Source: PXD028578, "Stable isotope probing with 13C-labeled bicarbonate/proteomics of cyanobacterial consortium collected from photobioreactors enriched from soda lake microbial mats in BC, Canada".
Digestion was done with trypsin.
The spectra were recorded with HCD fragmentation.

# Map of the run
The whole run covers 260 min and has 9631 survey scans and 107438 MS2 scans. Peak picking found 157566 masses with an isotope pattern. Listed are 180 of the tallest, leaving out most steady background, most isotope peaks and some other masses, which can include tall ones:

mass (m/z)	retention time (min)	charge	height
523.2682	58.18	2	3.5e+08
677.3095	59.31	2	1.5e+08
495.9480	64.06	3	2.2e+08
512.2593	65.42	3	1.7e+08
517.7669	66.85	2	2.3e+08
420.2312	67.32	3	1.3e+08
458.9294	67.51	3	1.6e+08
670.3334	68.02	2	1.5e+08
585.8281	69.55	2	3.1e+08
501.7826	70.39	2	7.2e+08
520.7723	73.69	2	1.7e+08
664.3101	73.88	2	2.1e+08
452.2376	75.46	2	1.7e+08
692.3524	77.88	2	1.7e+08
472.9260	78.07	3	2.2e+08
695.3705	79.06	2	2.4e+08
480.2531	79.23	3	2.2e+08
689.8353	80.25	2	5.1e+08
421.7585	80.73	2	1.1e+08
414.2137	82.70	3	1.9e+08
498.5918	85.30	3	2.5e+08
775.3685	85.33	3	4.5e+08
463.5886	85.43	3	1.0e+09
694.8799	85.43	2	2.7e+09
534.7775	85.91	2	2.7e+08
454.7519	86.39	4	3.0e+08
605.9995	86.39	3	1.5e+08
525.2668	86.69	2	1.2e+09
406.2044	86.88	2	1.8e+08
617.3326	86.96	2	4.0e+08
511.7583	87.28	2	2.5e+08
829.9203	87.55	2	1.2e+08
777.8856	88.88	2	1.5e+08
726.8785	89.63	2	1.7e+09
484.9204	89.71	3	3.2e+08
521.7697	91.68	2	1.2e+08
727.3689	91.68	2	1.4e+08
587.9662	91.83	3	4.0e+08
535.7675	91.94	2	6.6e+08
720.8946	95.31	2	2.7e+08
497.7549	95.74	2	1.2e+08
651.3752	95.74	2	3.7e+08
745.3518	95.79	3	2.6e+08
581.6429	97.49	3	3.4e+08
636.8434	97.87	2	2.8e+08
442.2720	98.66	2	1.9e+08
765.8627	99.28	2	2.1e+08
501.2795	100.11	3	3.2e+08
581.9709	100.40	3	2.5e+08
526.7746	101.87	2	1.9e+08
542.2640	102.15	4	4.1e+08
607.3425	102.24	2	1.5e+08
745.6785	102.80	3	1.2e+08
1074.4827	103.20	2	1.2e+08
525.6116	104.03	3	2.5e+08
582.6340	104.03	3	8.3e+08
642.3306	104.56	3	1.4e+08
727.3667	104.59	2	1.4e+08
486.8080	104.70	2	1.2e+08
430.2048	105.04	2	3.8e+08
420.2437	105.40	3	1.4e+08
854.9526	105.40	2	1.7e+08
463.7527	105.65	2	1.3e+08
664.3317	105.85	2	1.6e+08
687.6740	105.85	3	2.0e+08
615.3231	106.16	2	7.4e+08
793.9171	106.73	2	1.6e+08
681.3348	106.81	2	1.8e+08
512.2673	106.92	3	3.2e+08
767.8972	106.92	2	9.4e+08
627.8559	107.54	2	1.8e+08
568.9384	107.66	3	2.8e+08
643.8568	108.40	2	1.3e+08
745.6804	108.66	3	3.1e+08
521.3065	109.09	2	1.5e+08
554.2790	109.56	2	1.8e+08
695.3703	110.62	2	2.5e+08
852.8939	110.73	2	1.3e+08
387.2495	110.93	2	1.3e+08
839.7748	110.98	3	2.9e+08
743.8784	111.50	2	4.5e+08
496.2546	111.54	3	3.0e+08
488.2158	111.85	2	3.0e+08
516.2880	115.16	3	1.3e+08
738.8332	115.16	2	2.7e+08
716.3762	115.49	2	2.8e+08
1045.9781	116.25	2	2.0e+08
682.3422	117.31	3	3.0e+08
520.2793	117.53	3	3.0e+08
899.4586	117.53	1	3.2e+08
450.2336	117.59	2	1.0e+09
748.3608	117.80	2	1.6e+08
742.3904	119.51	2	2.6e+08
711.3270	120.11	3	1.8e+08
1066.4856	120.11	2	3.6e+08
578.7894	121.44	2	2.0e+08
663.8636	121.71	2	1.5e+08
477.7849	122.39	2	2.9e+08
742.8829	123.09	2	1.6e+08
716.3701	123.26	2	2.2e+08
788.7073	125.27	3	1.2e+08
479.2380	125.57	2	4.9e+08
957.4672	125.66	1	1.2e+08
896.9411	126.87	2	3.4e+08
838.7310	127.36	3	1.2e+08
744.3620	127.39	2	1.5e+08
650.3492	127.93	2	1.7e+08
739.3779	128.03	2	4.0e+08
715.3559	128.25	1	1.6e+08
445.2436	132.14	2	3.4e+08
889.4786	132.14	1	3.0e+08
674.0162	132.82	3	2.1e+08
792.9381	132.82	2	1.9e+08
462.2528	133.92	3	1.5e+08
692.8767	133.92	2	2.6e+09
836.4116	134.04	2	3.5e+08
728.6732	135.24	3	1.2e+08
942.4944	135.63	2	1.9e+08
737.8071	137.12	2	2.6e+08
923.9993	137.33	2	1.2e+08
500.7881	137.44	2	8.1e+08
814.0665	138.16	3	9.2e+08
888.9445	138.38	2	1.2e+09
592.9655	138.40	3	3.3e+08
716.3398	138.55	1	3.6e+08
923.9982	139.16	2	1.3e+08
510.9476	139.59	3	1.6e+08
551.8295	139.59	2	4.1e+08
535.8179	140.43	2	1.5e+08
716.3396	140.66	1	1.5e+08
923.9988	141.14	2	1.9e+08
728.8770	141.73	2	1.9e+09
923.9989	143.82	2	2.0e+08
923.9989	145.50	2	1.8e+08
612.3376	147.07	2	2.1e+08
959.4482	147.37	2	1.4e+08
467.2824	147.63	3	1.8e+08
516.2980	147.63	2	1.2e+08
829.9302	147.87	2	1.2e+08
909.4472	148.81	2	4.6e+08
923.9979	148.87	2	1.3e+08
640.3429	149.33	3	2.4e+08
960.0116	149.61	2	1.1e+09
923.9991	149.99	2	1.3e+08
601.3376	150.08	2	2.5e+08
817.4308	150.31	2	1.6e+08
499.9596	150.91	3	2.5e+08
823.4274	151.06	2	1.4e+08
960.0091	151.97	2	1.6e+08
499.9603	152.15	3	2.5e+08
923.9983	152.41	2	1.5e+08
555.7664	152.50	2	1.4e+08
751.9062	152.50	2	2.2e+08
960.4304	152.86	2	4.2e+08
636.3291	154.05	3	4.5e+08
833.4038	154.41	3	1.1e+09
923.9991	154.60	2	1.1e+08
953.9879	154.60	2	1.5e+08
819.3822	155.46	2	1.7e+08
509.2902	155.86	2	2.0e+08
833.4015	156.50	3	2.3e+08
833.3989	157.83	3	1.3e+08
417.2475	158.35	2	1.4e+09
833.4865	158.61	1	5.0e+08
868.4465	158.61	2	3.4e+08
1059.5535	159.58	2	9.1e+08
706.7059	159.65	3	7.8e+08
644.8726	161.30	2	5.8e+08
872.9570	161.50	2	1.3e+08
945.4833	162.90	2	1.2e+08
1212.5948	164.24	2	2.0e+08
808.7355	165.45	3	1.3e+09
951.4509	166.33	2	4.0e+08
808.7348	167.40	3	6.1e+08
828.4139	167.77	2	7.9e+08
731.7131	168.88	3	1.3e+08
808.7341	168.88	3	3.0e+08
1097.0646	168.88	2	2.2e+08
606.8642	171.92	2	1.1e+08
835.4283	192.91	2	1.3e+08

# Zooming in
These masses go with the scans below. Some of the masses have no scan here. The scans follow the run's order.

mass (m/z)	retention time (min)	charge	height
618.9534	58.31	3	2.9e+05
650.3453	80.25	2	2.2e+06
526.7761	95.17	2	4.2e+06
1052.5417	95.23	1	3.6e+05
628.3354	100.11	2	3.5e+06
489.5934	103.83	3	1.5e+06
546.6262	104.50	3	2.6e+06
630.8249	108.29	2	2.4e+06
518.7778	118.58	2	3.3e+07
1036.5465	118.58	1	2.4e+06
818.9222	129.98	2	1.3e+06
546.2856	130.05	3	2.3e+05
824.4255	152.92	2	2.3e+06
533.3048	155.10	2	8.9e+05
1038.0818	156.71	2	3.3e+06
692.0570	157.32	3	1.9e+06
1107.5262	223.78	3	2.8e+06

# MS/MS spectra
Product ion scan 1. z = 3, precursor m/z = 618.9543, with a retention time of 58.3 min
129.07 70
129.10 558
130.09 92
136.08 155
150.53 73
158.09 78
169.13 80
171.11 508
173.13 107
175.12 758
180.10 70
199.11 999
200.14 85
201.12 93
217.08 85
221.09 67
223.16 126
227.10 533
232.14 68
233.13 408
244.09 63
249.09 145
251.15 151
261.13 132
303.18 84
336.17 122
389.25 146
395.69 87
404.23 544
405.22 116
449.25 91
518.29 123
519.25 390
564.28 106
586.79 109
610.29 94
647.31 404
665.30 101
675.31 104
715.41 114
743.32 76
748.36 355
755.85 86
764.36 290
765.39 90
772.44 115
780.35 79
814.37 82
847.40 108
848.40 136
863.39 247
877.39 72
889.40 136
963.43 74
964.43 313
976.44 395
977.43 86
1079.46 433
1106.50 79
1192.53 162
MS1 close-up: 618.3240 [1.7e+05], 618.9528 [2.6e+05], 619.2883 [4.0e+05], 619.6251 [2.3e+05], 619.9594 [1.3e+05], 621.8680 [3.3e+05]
Sequences that fit:
- TPEPTHLDTDTQDTQR: 0.99
Fragment ions: b2 199.11, y1 175.12, y3 404.23, int PE 227.10, a2 171.11, y9 1079.46, y5 647.31, y4 519.25, y6 748.36, y8 964.43, y13^2 764.36, y7 863.39, y10 1192.53, int HL 251.15, int HL-CO 223.16, int PTH 336.17, int PTHLD 564.28, y11^2 665.30, int PTHL 449.25, int DT 217.08, y2 303.18, y1-NH3 158.09, int QD 244.09

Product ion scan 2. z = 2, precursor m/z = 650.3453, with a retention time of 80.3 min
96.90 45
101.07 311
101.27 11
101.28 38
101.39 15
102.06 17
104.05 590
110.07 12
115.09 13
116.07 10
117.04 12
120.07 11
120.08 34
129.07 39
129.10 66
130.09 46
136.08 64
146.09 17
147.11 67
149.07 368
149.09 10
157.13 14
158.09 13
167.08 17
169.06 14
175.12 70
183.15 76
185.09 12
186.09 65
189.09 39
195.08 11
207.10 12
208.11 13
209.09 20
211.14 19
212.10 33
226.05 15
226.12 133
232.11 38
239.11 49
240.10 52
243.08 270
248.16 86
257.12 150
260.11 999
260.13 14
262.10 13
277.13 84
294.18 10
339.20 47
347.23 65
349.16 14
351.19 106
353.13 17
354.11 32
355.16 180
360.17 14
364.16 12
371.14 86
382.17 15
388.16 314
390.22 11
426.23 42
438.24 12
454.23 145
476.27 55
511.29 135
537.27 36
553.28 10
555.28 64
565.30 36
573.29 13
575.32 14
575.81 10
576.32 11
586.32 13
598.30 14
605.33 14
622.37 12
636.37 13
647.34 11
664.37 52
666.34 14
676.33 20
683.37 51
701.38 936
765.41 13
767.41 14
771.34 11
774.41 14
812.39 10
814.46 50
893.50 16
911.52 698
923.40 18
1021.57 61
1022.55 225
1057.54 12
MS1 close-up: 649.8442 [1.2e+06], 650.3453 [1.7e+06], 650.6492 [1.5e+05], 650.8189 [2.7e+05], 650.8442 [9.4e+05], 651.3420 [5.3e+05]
Sequences that fit:
- MQQPIPQEVTK via the M+1 peak: 0.99
Fragment ions: b2 260.11, y6 701.38, y8 911.52, M immonium 104.05, b3 388.16, Q immonium 101.07, b2-NH3 243.08, y9-NH3 1022.55, int PQE 355.16, int QQ 257.12, int PQEV 454.23, y9-H2O^2 511.29, int QP 226.12, y6^2 351.19, y2 248.16, b3-NH3 371.14, int PI-CO 183.15, y1 147.11, y1-H2O 129.10, y3 347.23, int PQEVT 555.28, y9-H2O 1021.57, y4 476.27, int PIPQEV 664.37, y6-H2O 683.37, y7 814.46, int QPI 339.20, y1-NH3 130.09, a2 232.11, int PIPQE 565.30, int PI 211.14, E immonium 102.06, a3 360.17, y10-H2O^2 575.32, b5 598.30, y5-H2O 586.32, y10-NH3^2 575.81

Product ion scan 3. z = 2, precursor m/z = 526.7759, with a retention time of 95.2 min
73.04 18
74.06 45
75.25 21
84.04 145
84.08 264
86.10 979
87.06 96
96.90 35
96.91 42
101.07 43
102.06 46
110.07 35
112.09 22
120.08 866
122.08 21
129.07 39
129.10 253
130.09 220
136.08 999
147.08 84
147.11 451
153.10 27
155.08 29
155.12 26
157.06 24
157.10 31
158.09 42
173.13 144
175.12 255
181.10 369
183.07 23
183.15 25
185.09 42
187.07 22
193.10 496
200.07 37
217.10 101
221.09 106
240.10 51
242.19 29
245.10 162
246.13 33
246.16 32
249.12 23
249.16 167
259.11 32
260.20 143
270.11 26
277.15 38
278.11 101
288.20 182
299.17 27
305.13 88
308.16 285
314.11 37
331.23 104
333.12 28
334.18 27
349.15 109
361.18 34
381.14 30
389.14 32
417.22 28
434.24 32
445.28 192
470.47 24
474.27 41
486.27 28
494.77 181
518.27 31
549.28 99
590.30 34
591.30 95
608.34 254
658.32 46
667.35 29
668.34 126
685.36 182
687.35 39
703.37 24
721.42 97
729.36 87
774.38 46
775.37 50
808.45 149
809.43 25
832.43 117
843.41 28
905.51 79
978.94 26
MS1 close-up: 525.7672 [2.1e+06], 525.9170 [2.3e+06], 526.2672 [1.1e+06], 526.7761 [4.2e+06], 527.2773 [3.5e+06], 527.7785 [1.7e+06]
Sequences that fit:
- M(ox)PSIYNALK: 0.99
Fragment ions: Y immonium 136.08, L/I immonium 86.10, y1 147.11, b2-CH4SO 181.10, K-NH3 immonium 84.08, y5 608.34, y1-H2O 129.10, y1-NH3 130.09, y4 445.28, parent-CH4SO^2 494.77, b2 245.10, y7 808.45, y2 260.20, int YNA 349.15, y3 331.23, a2 217.10, y6 721.42, N immonium 87.06, b7-CH4SO 729.36, y8 905.51, b3-H2O 314.11, y2-H2O 242.19, int NAL 299.17

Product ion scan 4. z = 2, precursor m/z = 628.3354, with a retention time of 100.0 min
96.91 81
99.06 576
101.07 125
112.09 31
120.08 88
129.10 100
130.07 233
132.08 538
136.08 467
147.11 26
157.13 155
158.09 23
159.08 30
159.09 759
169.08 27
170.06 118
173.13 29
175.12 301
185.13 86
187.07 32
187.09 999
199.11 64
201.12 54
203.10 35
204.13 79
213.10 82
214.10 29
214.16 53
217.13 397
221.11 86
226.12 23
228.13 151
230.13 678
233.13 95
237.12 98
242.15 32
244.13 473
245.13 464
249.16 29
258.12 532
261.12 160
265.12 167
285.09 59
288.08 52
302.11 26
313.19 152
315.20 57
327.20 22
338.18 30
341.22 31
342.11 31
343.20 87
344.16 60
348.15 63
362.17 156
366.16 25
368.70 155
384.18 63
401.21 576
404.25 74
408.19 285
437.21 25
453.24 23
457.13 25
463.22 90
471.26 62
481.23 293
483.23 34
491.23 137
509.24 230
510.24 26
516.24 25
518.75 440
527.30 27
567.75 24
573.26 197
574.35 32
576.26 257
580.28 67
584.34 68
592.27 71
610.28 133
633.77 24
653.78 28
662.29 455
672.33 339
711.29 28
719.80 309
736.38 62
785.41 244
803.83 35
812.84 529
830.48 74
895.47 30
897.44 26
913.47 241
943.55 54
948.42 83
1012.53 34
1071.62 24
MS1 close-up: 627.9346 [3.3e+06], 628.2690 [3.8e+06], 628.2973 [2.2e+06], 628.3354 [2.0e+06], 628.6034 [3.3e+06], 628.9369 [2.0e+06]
Sequences that fit:
- SGVVQIVGDPER: 0.99
Fragment ions: y3 401.21, b3 244.13, y6 672.33, y1 175.12, y7 785.41, y8 913.47, y5 573.26, Q immonium 101.07, b4 343.20, b6 584.34, b5 471.26, a4 315.20, R-NH3 immonium 112.09, y8-H2O 895.47, y4 516.24, b3-H2O 226.12, b5-H2O 453.24, y1-NH3 158.09

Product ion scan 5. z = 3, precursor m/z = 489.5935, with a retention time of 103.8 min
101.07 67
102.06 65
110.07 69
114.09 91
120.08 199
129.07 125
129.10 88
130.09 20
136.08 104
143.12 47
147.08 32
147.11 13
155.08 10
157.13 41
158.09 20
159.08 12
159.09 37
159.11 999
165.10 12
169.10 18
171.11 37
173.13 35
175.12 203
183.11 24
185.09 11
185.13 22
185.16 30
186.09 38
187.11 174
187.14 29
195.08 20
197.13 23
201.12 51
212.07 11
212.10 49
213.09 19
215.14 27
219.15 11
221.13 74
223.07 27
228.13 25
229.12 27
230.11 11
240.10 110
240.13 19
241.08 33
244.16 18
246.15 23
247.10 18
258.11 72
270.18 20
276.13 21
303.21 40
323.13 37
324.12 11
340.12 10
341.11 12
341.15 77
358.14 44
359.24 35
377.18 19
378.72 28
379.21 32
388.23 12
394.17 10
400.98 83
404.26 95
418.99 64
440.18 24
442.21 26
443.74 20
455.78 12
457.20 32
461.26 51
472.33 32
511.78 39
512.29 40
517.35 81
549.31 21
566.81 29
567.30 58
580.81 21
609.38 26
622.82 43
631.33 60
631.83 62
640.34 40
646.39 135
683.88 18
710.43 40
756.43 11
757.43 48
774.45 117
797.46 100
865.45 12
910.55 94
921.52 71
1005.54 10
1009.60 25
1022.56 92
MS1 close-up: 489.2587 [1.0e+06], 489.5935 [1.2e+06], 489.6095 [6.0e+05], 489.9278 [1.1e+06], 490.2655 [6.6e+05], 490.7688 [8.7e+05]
Sequences that fit:
- SVEQTFQELTKR via the M+1 peak: 0.99
Fragment ions: a2 159.11, y1 175.12, F immonium 120.08, b2 187.11, y5 646.39, y6 774.45, int EQ-H2O 240.10, y3 404.26, y8 1022.56, y4 517.35, int EQ 258.11, y7 921.52, Q immonium 101.07, E immonium 102.06, y10-H2O^2+i 631.83, y10-H2O^2 631.33, y9-NH3^2 567.30, int VE-CO 201.12, y7^2 461.26, int QT-H2O 212.10, y6-H2O+i 757.43, y8^2+i 512.29, y2 303.21, y10^2 640.34, y8^2 511.78, y6-NH3^2 379.21, int LT-CO 187.14, y9-H2O^2 566.81, y6-H2O^2 378.72, int LT 215.14, int VE 229.12, int LT-H2O 197.13, int FQ 276.13, y1-NH3 158.09, int QTF 377.18, b2-H2O 169.10, y6-H2O 756.43, int QT 230.11, y8-NH3 1005.54

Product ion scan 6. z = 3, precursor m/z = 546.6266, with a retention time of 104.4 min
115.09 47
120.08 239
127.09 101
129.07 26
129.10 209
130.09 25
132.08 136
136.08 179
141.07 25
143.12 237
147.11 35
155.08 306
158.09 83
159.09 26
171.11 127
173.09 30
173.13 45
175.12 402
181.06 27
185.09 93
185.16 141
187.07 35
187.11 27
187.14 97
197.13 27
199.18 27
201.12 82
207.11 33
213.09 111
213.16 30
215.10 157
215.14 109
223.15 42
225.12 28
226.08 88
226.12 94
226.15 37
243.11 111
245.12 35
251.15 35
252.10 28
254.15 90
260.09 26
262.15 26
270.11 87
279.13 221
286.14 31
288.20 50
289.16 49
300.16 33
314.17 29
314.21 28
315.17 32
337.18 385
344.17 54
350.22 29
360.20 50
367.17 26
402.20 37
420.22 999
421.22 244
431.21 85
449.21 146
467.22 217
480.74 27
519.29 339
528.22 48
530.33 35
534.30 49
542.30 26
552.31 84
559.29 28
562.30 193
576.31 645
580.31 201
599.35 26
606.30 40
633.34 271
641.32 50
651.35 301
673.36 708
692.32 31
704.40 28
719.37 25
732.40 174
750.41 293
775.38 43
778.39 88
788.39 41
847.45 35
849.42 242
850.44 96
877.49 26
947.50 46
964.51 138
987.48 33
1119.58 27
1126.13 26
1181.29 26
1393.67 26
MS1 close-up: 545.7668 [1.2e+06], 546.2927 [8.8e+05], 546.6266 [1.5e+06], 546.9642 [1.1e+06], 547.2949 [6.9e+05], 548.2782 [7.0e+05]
Sequences that fit:
- ETVHIAVVDPGVGTSR via the M+1 peak: 0.99
Fragment ions: y4 420.22, y7 673.36, y6 576.31, y1 175.12, y7^2 337.18, y5 519.29, int PG 155.08, b6 651.35, b7 750.41, b6-H2O 633.34, int AV-CO 143.12, b4 467.22, b5 580.31, b5-H2O 562.30, b7-H2O 732.40, int VD 215.10, b4-H2O 449.21, b9 964.51, int AV 171.11, b2-H2O 213.09, int PG-CO 127.09, int PGV 254.15, int DPG 270.11, a5 552.31, y1-NH3 158.09, int TV 201.12, int TV-CO 173.13, int HI-CO 223.15, y8 788.39, y4-H2O 402.20, y2-NH3 245.12, int HI 251.15, int VHI 350.22, int VD-CO 187.11, y2 262.15, y1-NH3+i 159.09

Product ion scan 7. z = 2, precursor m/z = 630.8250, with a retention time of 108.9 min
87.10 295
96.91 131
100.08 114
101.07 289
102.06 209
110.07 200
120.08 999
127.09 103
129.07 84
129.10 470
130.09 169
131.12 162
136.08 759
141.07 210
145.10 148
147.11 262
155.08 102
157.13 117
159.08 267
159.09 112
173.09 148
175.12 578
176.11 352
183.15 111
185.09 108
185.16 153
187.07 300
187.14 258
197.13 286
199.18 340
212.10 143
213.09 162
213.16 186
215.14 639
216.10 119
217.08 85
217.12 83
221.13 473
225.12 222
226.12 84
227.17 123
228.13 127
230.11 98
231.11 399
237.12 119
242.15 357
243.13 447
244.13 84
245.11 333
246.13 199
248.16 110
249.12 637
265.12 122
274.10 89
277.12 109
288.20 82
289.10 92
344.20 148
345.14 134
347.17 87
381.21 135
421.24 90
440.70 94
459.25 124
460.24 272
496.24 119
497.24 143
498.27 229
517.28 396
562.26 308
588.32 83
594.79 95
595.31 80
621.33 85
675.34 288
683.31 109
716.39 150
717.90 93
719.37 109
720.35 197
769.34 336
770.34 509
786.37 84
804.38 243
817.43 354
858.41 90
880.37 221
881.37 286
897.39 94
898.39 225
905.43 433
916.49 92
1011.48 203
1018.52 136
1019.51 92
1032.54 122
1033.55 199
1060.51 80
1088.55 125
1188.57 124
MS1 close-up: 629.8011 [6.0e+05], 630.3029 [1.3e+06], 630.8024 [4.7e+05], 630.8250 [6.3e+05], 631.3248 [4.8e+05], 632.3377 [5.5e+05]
Sequences that fit:
- ATGDVTQNWLR: 0.90
Fragment ions: y1 175.12, b8-NH3 770.34, y6 817.43, b8-H2O 769.34, Q immonium 101.07, y5 716.39, a2 145.10, b2 173.09, b3-H2O 212.10, b4 345.14, y9 1088.55, W immonium 159.09, b2-H2O 155.08, b3 230.11, y7 916.49, y4 588.32, y2 288.20

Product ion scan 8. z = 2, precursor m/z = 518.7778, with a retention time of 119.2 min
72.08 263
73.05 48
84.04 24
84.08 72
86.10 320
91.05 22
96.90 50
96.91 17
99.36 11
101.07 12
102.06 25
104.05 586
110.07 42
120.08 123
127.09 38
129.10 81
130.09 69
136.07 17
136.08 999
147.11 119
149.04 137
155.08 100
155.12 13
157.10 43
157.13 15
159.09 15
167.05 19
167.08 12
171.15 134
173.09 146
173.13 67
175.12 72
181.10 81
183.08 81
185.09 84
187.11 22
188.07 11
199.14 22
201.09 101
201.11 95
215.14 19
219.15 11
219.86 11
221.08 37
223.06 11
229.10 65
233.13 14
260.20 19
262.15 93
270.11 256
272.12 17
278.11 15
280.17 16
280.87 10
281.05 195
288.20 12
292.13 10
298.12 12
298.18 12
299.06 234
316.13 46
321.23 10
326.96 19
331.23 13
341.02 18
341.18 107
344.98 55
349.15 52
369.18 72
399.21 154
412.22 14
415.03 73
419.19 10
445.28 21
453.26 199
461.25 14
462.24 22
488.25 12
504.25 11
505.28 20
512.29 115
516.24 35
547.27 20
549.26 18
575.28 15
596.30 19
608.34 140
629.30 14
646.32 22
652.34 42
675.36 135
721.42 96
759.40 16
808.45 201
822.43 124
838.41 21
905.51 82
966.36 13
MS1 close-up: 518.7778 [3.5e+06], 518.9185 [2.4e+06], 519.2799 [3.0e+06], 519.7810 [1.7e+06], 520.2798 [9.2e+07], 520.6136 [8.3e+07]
Relative to scan 3, the neutral mass is about 16.00 Da lighter. Shared peaks include scan 3's y1, y2, y3, y4, y5, y6, y7 and y8. Shifted by that mass: scan 3's b2 to 229.10.
Sequences that fit:
- MPSIYNALK: 0.99
Fragment ions: Y immonium 136.08, M immonium 104.05, L/I immonium 86.10, y7 808.45, y8^2 453.26, y5 608.34, y1 147.11, y6 721.42, a2 201.11, int PS 185.09, y8 905.51, y1-H2O 129.10, K-NH3 immonium 84.08, y1-NH3 130.09, b2 229.10, int YNA 349.15, b3 316.13, int PS-CO 157.10, int PSIYNA 646.32, int IYNA 462.24, y4 445.28, y2 260.20, int PSI-H2O 280.17, int YN 278.11, int PSIYN 575.28, y3 331.23, b3-H2O 298.12, int PS-H2O 167.08, int PSI 298.18

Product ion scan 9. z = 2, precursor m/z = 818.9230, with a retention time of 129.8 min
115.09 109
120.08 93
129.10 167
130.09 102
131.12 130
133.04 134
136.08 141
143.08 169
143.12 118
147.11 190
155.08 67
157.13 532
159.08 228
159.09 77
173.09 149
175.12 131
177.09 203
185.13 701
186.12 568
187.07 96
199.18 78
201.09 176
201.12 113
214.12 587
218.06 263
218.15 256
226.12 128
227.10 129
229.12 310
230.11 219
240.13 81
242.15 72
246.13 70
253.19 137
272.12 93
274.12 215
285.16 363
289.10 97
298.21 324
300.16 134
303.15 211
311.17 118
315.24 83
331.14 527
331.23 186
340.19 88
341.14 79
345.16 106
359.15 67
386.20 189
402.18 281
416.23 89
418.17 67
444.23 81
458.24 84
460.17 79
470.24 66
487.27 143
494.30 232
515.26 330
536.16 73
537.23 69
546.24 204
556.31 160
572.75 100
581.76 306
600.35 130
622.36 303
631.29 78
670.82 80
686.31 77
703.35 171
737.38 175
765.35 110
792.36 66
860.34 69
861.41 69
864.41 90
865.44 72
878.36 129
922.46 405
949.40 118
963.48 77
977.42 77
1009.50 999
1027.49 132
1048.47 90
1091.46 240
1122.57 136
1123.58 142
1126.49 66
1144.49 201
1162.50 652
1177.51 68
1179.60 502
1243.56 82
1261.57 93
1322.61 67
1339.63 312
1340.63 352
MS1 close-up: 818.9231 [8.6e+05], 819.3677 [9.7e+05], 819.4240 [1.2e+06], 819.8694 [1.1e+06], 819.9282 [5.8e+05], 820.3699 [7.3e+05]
Sequences that fit:
- ALIC(cam)GISGQDGAYLAK: 0.99
Fragment ions: y10 1009.50, b2 185.13, a2 157.13, int IC(cam)G 331.14, y12 1179.60, y9 922.46, y13+i 1340.63, b5 515.26, b3 298.21, y13 1339.63, y6 622.36, y2 218.15, y4 494.30, y1 147.11, int ISGQ 386.20, y3 331.23, y7 737.38, y1-H2O 129.10, a5 487.27, Y immonium 136.08, y11 1122.57, C(cam) immonium 133.04, y2-NH3 201.12, y1-NH3 130.09, b4 458.24, int LIC(cam)G 444.23, y8 865.44, int C(cam)GIS 418.17, y13-NH3 1322.61

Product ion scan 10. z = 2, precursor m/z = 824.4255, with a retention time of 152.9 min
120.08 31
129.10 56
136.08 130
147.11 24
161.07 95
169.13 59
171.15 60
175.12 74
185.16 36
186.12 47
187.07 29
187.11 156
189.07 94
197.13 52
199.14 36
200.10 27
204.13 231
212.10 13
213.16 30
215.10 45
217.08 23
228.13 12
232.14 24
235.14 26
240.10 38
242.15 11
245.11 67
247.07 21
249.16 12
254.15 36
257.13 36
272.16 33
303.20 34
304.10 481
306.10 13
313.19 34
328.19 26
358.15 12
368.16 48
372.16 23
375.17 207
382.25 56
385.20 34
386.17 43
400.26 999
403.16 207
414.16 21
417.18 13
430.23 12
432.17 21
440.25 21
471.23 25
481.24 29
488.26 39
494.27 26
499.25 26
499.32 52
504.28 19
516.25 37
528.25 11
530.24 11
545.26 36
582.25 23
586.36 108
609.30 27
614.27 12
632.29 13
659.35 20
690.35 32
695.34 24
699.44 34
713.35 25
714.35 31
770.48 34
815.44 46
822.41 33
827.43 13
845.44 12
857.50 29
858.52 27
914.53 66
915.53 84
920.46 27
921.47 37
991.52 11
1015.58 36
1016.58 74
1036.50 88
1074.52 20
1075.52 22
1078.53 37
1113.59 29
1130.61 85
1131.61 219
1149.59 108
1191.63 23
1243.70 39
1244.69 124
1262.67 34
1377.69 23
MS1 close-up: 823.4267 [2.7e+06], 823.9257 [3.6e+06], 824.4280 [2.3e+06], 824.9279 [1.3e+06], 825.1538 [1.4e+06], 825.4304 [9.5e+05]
Sequences that fit:
- EGAQILDVNVDYVGR: 0.90
Fragment ions: Y immonium 136.08, y10 1149.59, y9 1036.50, y1 175.12, b4-H2O 368.16, b4 386.17, b3-H2O 240.10, y8 921.47, y11 1262.67, y7 822.41, y6-H2O 690.35, b2 187.07, b5-H2O 481.24, y5 609.30, y4 494.27, b5 499.25, y2 232.14

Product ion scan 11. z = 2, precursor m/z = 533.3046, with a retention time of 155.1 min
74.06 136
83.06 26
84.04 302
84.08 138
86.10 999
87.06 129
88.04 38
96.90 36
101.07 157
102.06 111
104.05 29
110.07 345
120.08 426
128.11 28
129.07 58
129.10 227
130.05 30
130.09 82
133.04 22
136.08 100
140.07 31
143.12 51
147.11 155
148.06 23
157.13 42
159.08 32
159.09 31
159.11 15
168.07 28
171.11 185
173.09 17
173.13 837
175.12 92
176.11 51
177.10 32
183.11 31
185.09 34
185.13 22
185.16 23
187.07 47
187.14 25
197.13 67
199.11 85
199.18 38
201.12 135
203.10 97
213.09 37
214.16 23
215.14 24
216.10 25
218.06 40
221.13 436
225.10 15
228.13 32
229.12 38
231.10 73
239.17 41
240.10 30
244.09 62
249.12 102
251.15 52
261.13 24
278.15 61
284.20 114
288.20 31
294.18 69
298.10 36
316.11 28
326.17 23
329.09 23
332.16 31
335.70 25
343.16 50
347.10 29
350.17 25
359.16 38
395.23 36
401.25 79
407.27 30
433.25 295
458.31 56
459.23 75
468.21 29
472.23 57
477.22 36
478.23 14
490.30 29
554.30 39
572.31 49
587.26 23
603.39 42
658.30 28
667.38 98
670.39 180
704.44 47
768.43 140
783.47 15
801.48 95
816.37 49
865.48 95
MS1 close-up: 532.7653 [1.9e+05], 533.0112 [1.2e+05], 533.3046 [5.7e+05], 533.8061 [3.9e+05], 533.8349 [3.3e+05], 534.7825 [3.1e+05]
Sequences that fit:
- SIPTLM(ox)IFK: 0.99
Fragment ions: L/I immonium 86.10, a2 173.13, F immonium 120.08, y7^2 433.25, y1-H2O 129.10, y1 147.11, y6 768.43, K-NH3 immonium 84.08, T immonium 74.06, b2 201.12, y5 667.38, y7 865.48, y7-CH4SO 801.48, y1-NH3 130.09, y7-CH4SO^2 401.25, int PTLM(ox) 459.23, y2 294.18, int PTLM(ox)I 572.31, y5-CH4SO 603.39, y4 554.30, b2-H2O 183.11, y3 407.27, M immonium 104.05, y4-CH4SO 490.30

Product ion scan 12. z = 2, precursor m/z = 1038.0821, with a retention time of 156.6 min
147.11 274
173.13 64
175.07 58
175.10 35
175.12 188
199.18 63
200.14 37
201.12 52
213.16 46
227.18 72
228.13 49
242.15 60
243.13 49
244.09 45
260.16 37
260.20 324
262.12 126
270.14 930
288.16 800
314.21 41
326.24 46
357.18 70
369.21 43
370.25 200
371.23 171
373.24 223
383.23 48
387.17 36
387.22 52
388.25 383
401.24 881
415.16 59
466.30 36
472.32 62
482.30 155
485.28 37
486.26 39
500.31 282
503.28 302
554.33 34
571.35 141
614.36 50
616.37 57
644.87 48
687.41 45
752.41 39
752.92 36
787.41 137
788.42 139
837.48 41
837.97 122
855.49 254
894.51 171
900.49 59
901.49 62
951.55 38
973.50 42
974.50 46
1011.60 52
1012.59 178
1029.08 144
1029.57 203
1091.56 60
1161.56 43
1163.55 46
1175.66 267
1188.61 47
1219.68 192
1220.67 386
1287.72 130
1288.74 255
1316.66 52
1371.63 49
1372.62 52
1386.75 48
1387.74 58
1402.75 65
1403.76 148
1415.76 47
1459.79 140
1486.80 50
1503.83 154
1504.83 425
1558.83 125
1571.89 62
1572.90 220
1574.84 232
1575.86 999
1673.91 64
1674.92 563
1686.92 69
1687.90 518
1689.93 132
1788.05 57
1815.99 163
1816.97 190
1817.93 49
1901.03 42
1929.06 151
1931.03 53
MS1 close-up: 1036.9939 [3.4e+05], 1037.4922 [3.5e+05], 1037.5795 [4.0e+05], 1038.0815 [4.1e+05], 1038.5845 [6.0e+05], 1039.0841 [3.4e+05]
Sequences that fit:
- SSLLVATDIYRPAAIDQLK via the M+1 peak: 0.99
Fragment ions: b3-H2O 270.14, b4 401.24, b3 288.16, y15+i 1674.92, y13+i 1504.83, b11+i 1220.67, y3 388.25, y2 260.20, y4 503.28, b5 500.31, y1 147.11, y8 855.49, y14 1574.84, a4 373.24, b15+i 1572.90, y3-H2O 370.25, b11 1219.68, y9+i 1012.59, y3-NH3 371.23, b5-H2O 482.30, y13 1503.83, y12+i 1403.76, parent-NH3^2 1029.08, b6 571.35, b8 787.41, y11 1287.72, int LL 227.18, int IDQ 357.18, b16 1686.92, y12 1402.75, int SL-CO 173.13, y15 1673.91, int LL-CO 199.18, b15 1571.89, a5 472.32, b9+i 901.49, int QL 242.15, b9 900.49, b13 1387.74, b2 175.07, y5 616.37, int SL 201.12, y9 1011.60, y13-NH3 1486.80, b4-H2O 383.23, int LV 213.16, int DQ 244.09, y6 687.41, int SLL 314.21, y8-H2O 837.48, y13^2 752.41, y4-NH3 486.26, a3 260.16, y4-H2O 485.28

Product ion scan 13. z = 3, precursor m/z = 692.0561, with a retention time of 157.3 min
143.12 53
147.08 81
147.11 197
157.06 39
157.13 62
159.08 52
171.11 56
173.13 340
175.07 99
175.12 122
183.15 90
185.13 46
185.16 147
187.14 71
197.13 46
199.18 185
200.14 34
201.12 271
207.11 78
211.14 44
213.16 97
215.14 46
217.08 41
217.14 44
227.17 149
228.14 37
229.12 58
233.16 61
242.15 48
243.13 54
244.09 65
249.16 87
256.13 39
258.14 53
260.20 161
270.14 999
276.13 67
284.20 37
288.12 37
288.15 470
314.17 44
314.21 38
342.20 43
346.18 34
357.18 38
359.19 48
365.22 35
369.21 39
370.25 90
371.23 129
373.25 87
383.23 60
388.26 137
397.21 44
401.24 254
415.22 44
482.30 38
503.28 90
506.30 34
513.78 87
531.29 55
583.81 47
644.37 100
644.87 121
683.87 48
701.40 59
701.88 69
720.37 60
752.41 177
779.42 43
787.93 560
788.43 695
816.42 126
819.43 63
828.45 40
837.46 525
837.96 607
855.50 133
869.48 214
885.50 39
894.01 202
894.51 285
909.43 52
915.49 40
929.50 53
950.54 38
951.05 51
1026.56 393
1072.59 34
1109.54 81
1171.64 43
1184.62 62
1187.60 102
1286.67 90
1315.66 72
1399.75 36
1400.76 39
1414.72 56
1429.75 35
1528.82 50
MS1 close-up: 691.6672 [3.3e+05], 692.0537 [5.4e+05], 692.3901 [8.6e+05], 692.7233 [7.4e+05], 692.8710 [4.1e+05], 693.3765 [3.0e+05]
Sequences that fit:
- SSLLVATDIYRPAAIDQLK: 0.99
Fragment ions: b3-H2O 270.14, y14^2+i 788.43, y15^2+i 837.96, y14^2 787.93, y15^2 837.46, b3 288.15, int SL-CO 173.13, y16^2+i 894.51, int SL 201.12, b4 401.24, y16^2 894.01, y1 147.11, int LL-CO 199.18, y13^2 752.41, y2 260.20, int LL 227.17, int LV-CO 185.16, y3 388.26, y8 855.50, y3-NH3 371.23, y11^2+i 644.87, y11^2 644.37, b2 175.07, int LV 213.16, y3-H2O 370.25, y4 503.28, a4 373.25, a2 147.08, y12^2 701.88, int DQ 244.09, int AI-CO 157.13, b4-H2O 383.23, int DI 229.12, int VA 171.11, int VA-CO 143.12, y17^2+i 951.05, int QL 242.15, int AI 185.13, y14-NH3^2 779.42, int TD 217.08, y15-H2O^2 828.45, b2-H2O 157.06, y16-NH3^2 885.50, int SLL 314.21, int IDQ 357.18, y17^2 950.54, b5-H2O 482.30, int LVA 284.20, int ATD 288.12, y9^2 506.30

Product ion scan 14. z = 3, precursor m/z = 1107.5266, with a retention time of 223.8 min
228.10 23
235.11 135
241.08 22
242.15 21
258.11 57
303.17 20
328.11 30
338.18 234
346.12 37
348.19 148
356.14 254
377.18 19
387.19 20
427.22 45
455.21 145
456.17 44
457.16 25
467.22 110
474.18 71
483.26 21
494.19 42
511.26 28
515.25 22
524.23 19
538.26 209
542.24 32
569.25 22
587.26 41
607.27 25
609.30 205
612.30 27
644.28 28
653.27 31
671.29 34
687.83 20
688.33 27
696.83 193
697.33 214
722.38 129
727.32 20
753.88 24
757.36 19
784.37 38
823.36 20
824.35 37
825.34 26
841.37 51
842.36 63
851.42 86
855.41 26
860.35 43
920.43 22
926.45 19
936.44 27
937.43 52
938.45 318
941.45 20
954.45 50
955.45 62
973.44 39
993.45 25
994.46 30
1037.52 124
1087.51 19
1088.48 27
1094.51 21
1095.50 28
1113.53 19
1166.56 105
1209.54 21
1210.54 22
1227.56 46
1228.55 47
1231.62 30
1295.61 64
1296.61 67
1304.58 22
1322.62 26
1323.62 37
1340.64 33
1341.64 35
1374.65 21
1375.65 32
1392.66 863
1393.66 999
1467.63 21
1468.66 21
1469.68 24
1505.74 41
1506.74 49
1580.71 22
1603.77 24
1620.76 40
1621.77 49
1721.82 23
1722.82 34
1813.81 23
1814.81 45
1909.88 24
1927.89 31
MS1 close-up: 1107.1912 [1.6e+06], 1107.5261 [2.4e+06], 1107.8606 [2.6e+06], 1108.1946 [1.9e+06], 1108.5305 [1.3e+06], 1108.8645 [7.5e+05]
Sequences that fit:
- AYIYTNDLGTDIQETEIPEDVSELAAEYR via the M+2 peak: 0.95
Fragment ions: y8 938.45, y2 338.18, y4 538.26, y5 609.30, b3 348.19, int IPED 455.21, b2 235.11, y6 722.38, y9 1037.52, y3 467.22, y7 851.42, b8+i 955.45, b8-NH3 937.43, b7 841.37, b8 954.45, y14+i 1621.77, b11+i 1228.55, b11 1227.56, int YTND 494.19, y14 1620.76, b7-NH3 824.35, b12-NH3 1323.62, b12+i 1341.64, y15+i 1722.82, b12 1340.64, b4 511.26, b10-NH3 1095.50, b5 612.30, b8-H2O 936.44, b12-H2O 1322.62, y15 1721.82, b11-H2O+i 1210.54, b14-NH3 1580.71, a4 483.26, b10-H2O 1094.51, b11-H2O 1209.54, b7-H2O 823.36, int DLGT 387.19

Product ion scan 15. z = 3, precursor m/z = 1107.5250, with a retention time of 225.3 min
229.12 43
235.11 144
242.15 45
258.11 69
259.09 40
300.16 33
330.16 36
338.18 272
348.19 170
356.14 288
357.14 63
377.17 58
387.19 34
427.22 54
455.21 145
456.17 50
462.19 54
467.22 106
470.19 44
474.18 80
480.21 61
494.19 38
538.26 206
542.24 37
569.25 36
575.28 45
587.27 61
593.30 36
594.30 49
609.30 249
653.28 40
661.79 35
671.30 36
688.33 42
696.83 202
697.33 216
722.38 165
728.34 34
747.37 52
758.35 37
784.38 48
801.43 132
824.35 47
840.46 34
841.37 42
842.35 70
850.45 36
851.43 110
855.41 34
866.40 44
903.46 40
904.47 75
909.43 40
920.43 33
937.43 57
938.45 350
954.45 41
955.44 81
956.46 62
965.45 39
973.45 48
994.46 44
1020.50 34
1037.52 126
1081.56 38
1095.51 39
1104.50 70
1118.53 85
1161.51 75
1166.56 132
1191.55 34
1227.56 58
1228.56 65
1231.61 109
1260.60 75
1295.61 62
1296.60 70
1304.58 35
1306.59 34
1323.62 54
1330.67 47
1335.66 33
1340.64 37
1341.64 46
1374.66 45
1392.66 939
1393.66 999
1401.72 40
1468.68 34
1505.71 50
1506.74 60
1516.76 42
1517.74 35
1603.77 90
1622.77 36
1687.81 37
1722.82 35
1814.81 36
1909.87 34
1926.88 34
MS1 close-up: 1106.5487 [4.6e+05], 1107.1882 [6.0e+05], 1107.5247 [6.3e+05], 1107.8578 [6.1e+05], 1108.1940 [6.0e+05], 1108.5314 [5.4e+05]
Sequences that fit:
- AYIYTNDLGTDIQETEIPEDVSELAAEYR via the M+2 peak: 0.95
Fragment ions: y8 938.45, y2 338.18, y5 609.30, y4 538.26, b3 348.19, y6 722.38, int IPED 455.21, b2 235.11, y9 1037.52, y7 851.43, y3 467.22, b8-NH3 937.43, b5-H2O 594.30, b12+i 1341.64, b9-NH3 994.46, b7 841.37, b8 954.45, int YTND 494.19, b12 1340.64, int TDI 330.16, y9-NH3 1020.50, int DLGT 387.19

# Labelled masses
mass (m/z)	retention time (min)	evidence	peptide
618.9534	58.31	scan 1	TPEPTHLDTDTQDTQR
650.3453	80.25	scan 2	MQQPIPQEVTK via the M+1 peak
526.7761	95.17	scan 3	M(ox)PSIYNALK
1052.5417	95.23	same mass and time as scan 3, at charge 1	M(ox)PSIYNALK
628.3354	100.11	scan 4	SGVVQIVGDPER
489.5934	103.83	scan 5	SVEQTFQELTKR via the M+1 peak
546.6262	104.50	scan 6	ETVHIAVVDPGVGTSR via the M+1 peak
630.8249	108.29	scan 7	ATGDVTQNWLR
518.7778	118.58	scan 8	MPSIYNALK
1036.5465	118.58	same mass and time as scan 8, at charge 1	MPSIYNALK
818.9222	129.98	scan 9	ALIC(cam)GISGQDGAYLAK
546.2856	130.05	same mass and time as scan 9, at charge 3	ALIC(cam)GISGQDGAYLAK
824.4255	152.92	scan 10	EGAQILDVNVDYVGR
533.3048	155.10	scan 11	SIPTLM(ox)IFK
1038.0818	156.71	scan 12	SSLLVATDIYRPAAIDQLK via the M+1 peak
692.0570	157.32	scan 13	SSLLVATDIYRPAAIDQLK
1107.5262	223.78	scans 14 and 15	AYIYTNDLGTDIQETEIPEDVSELAAEYR via the M+2 peak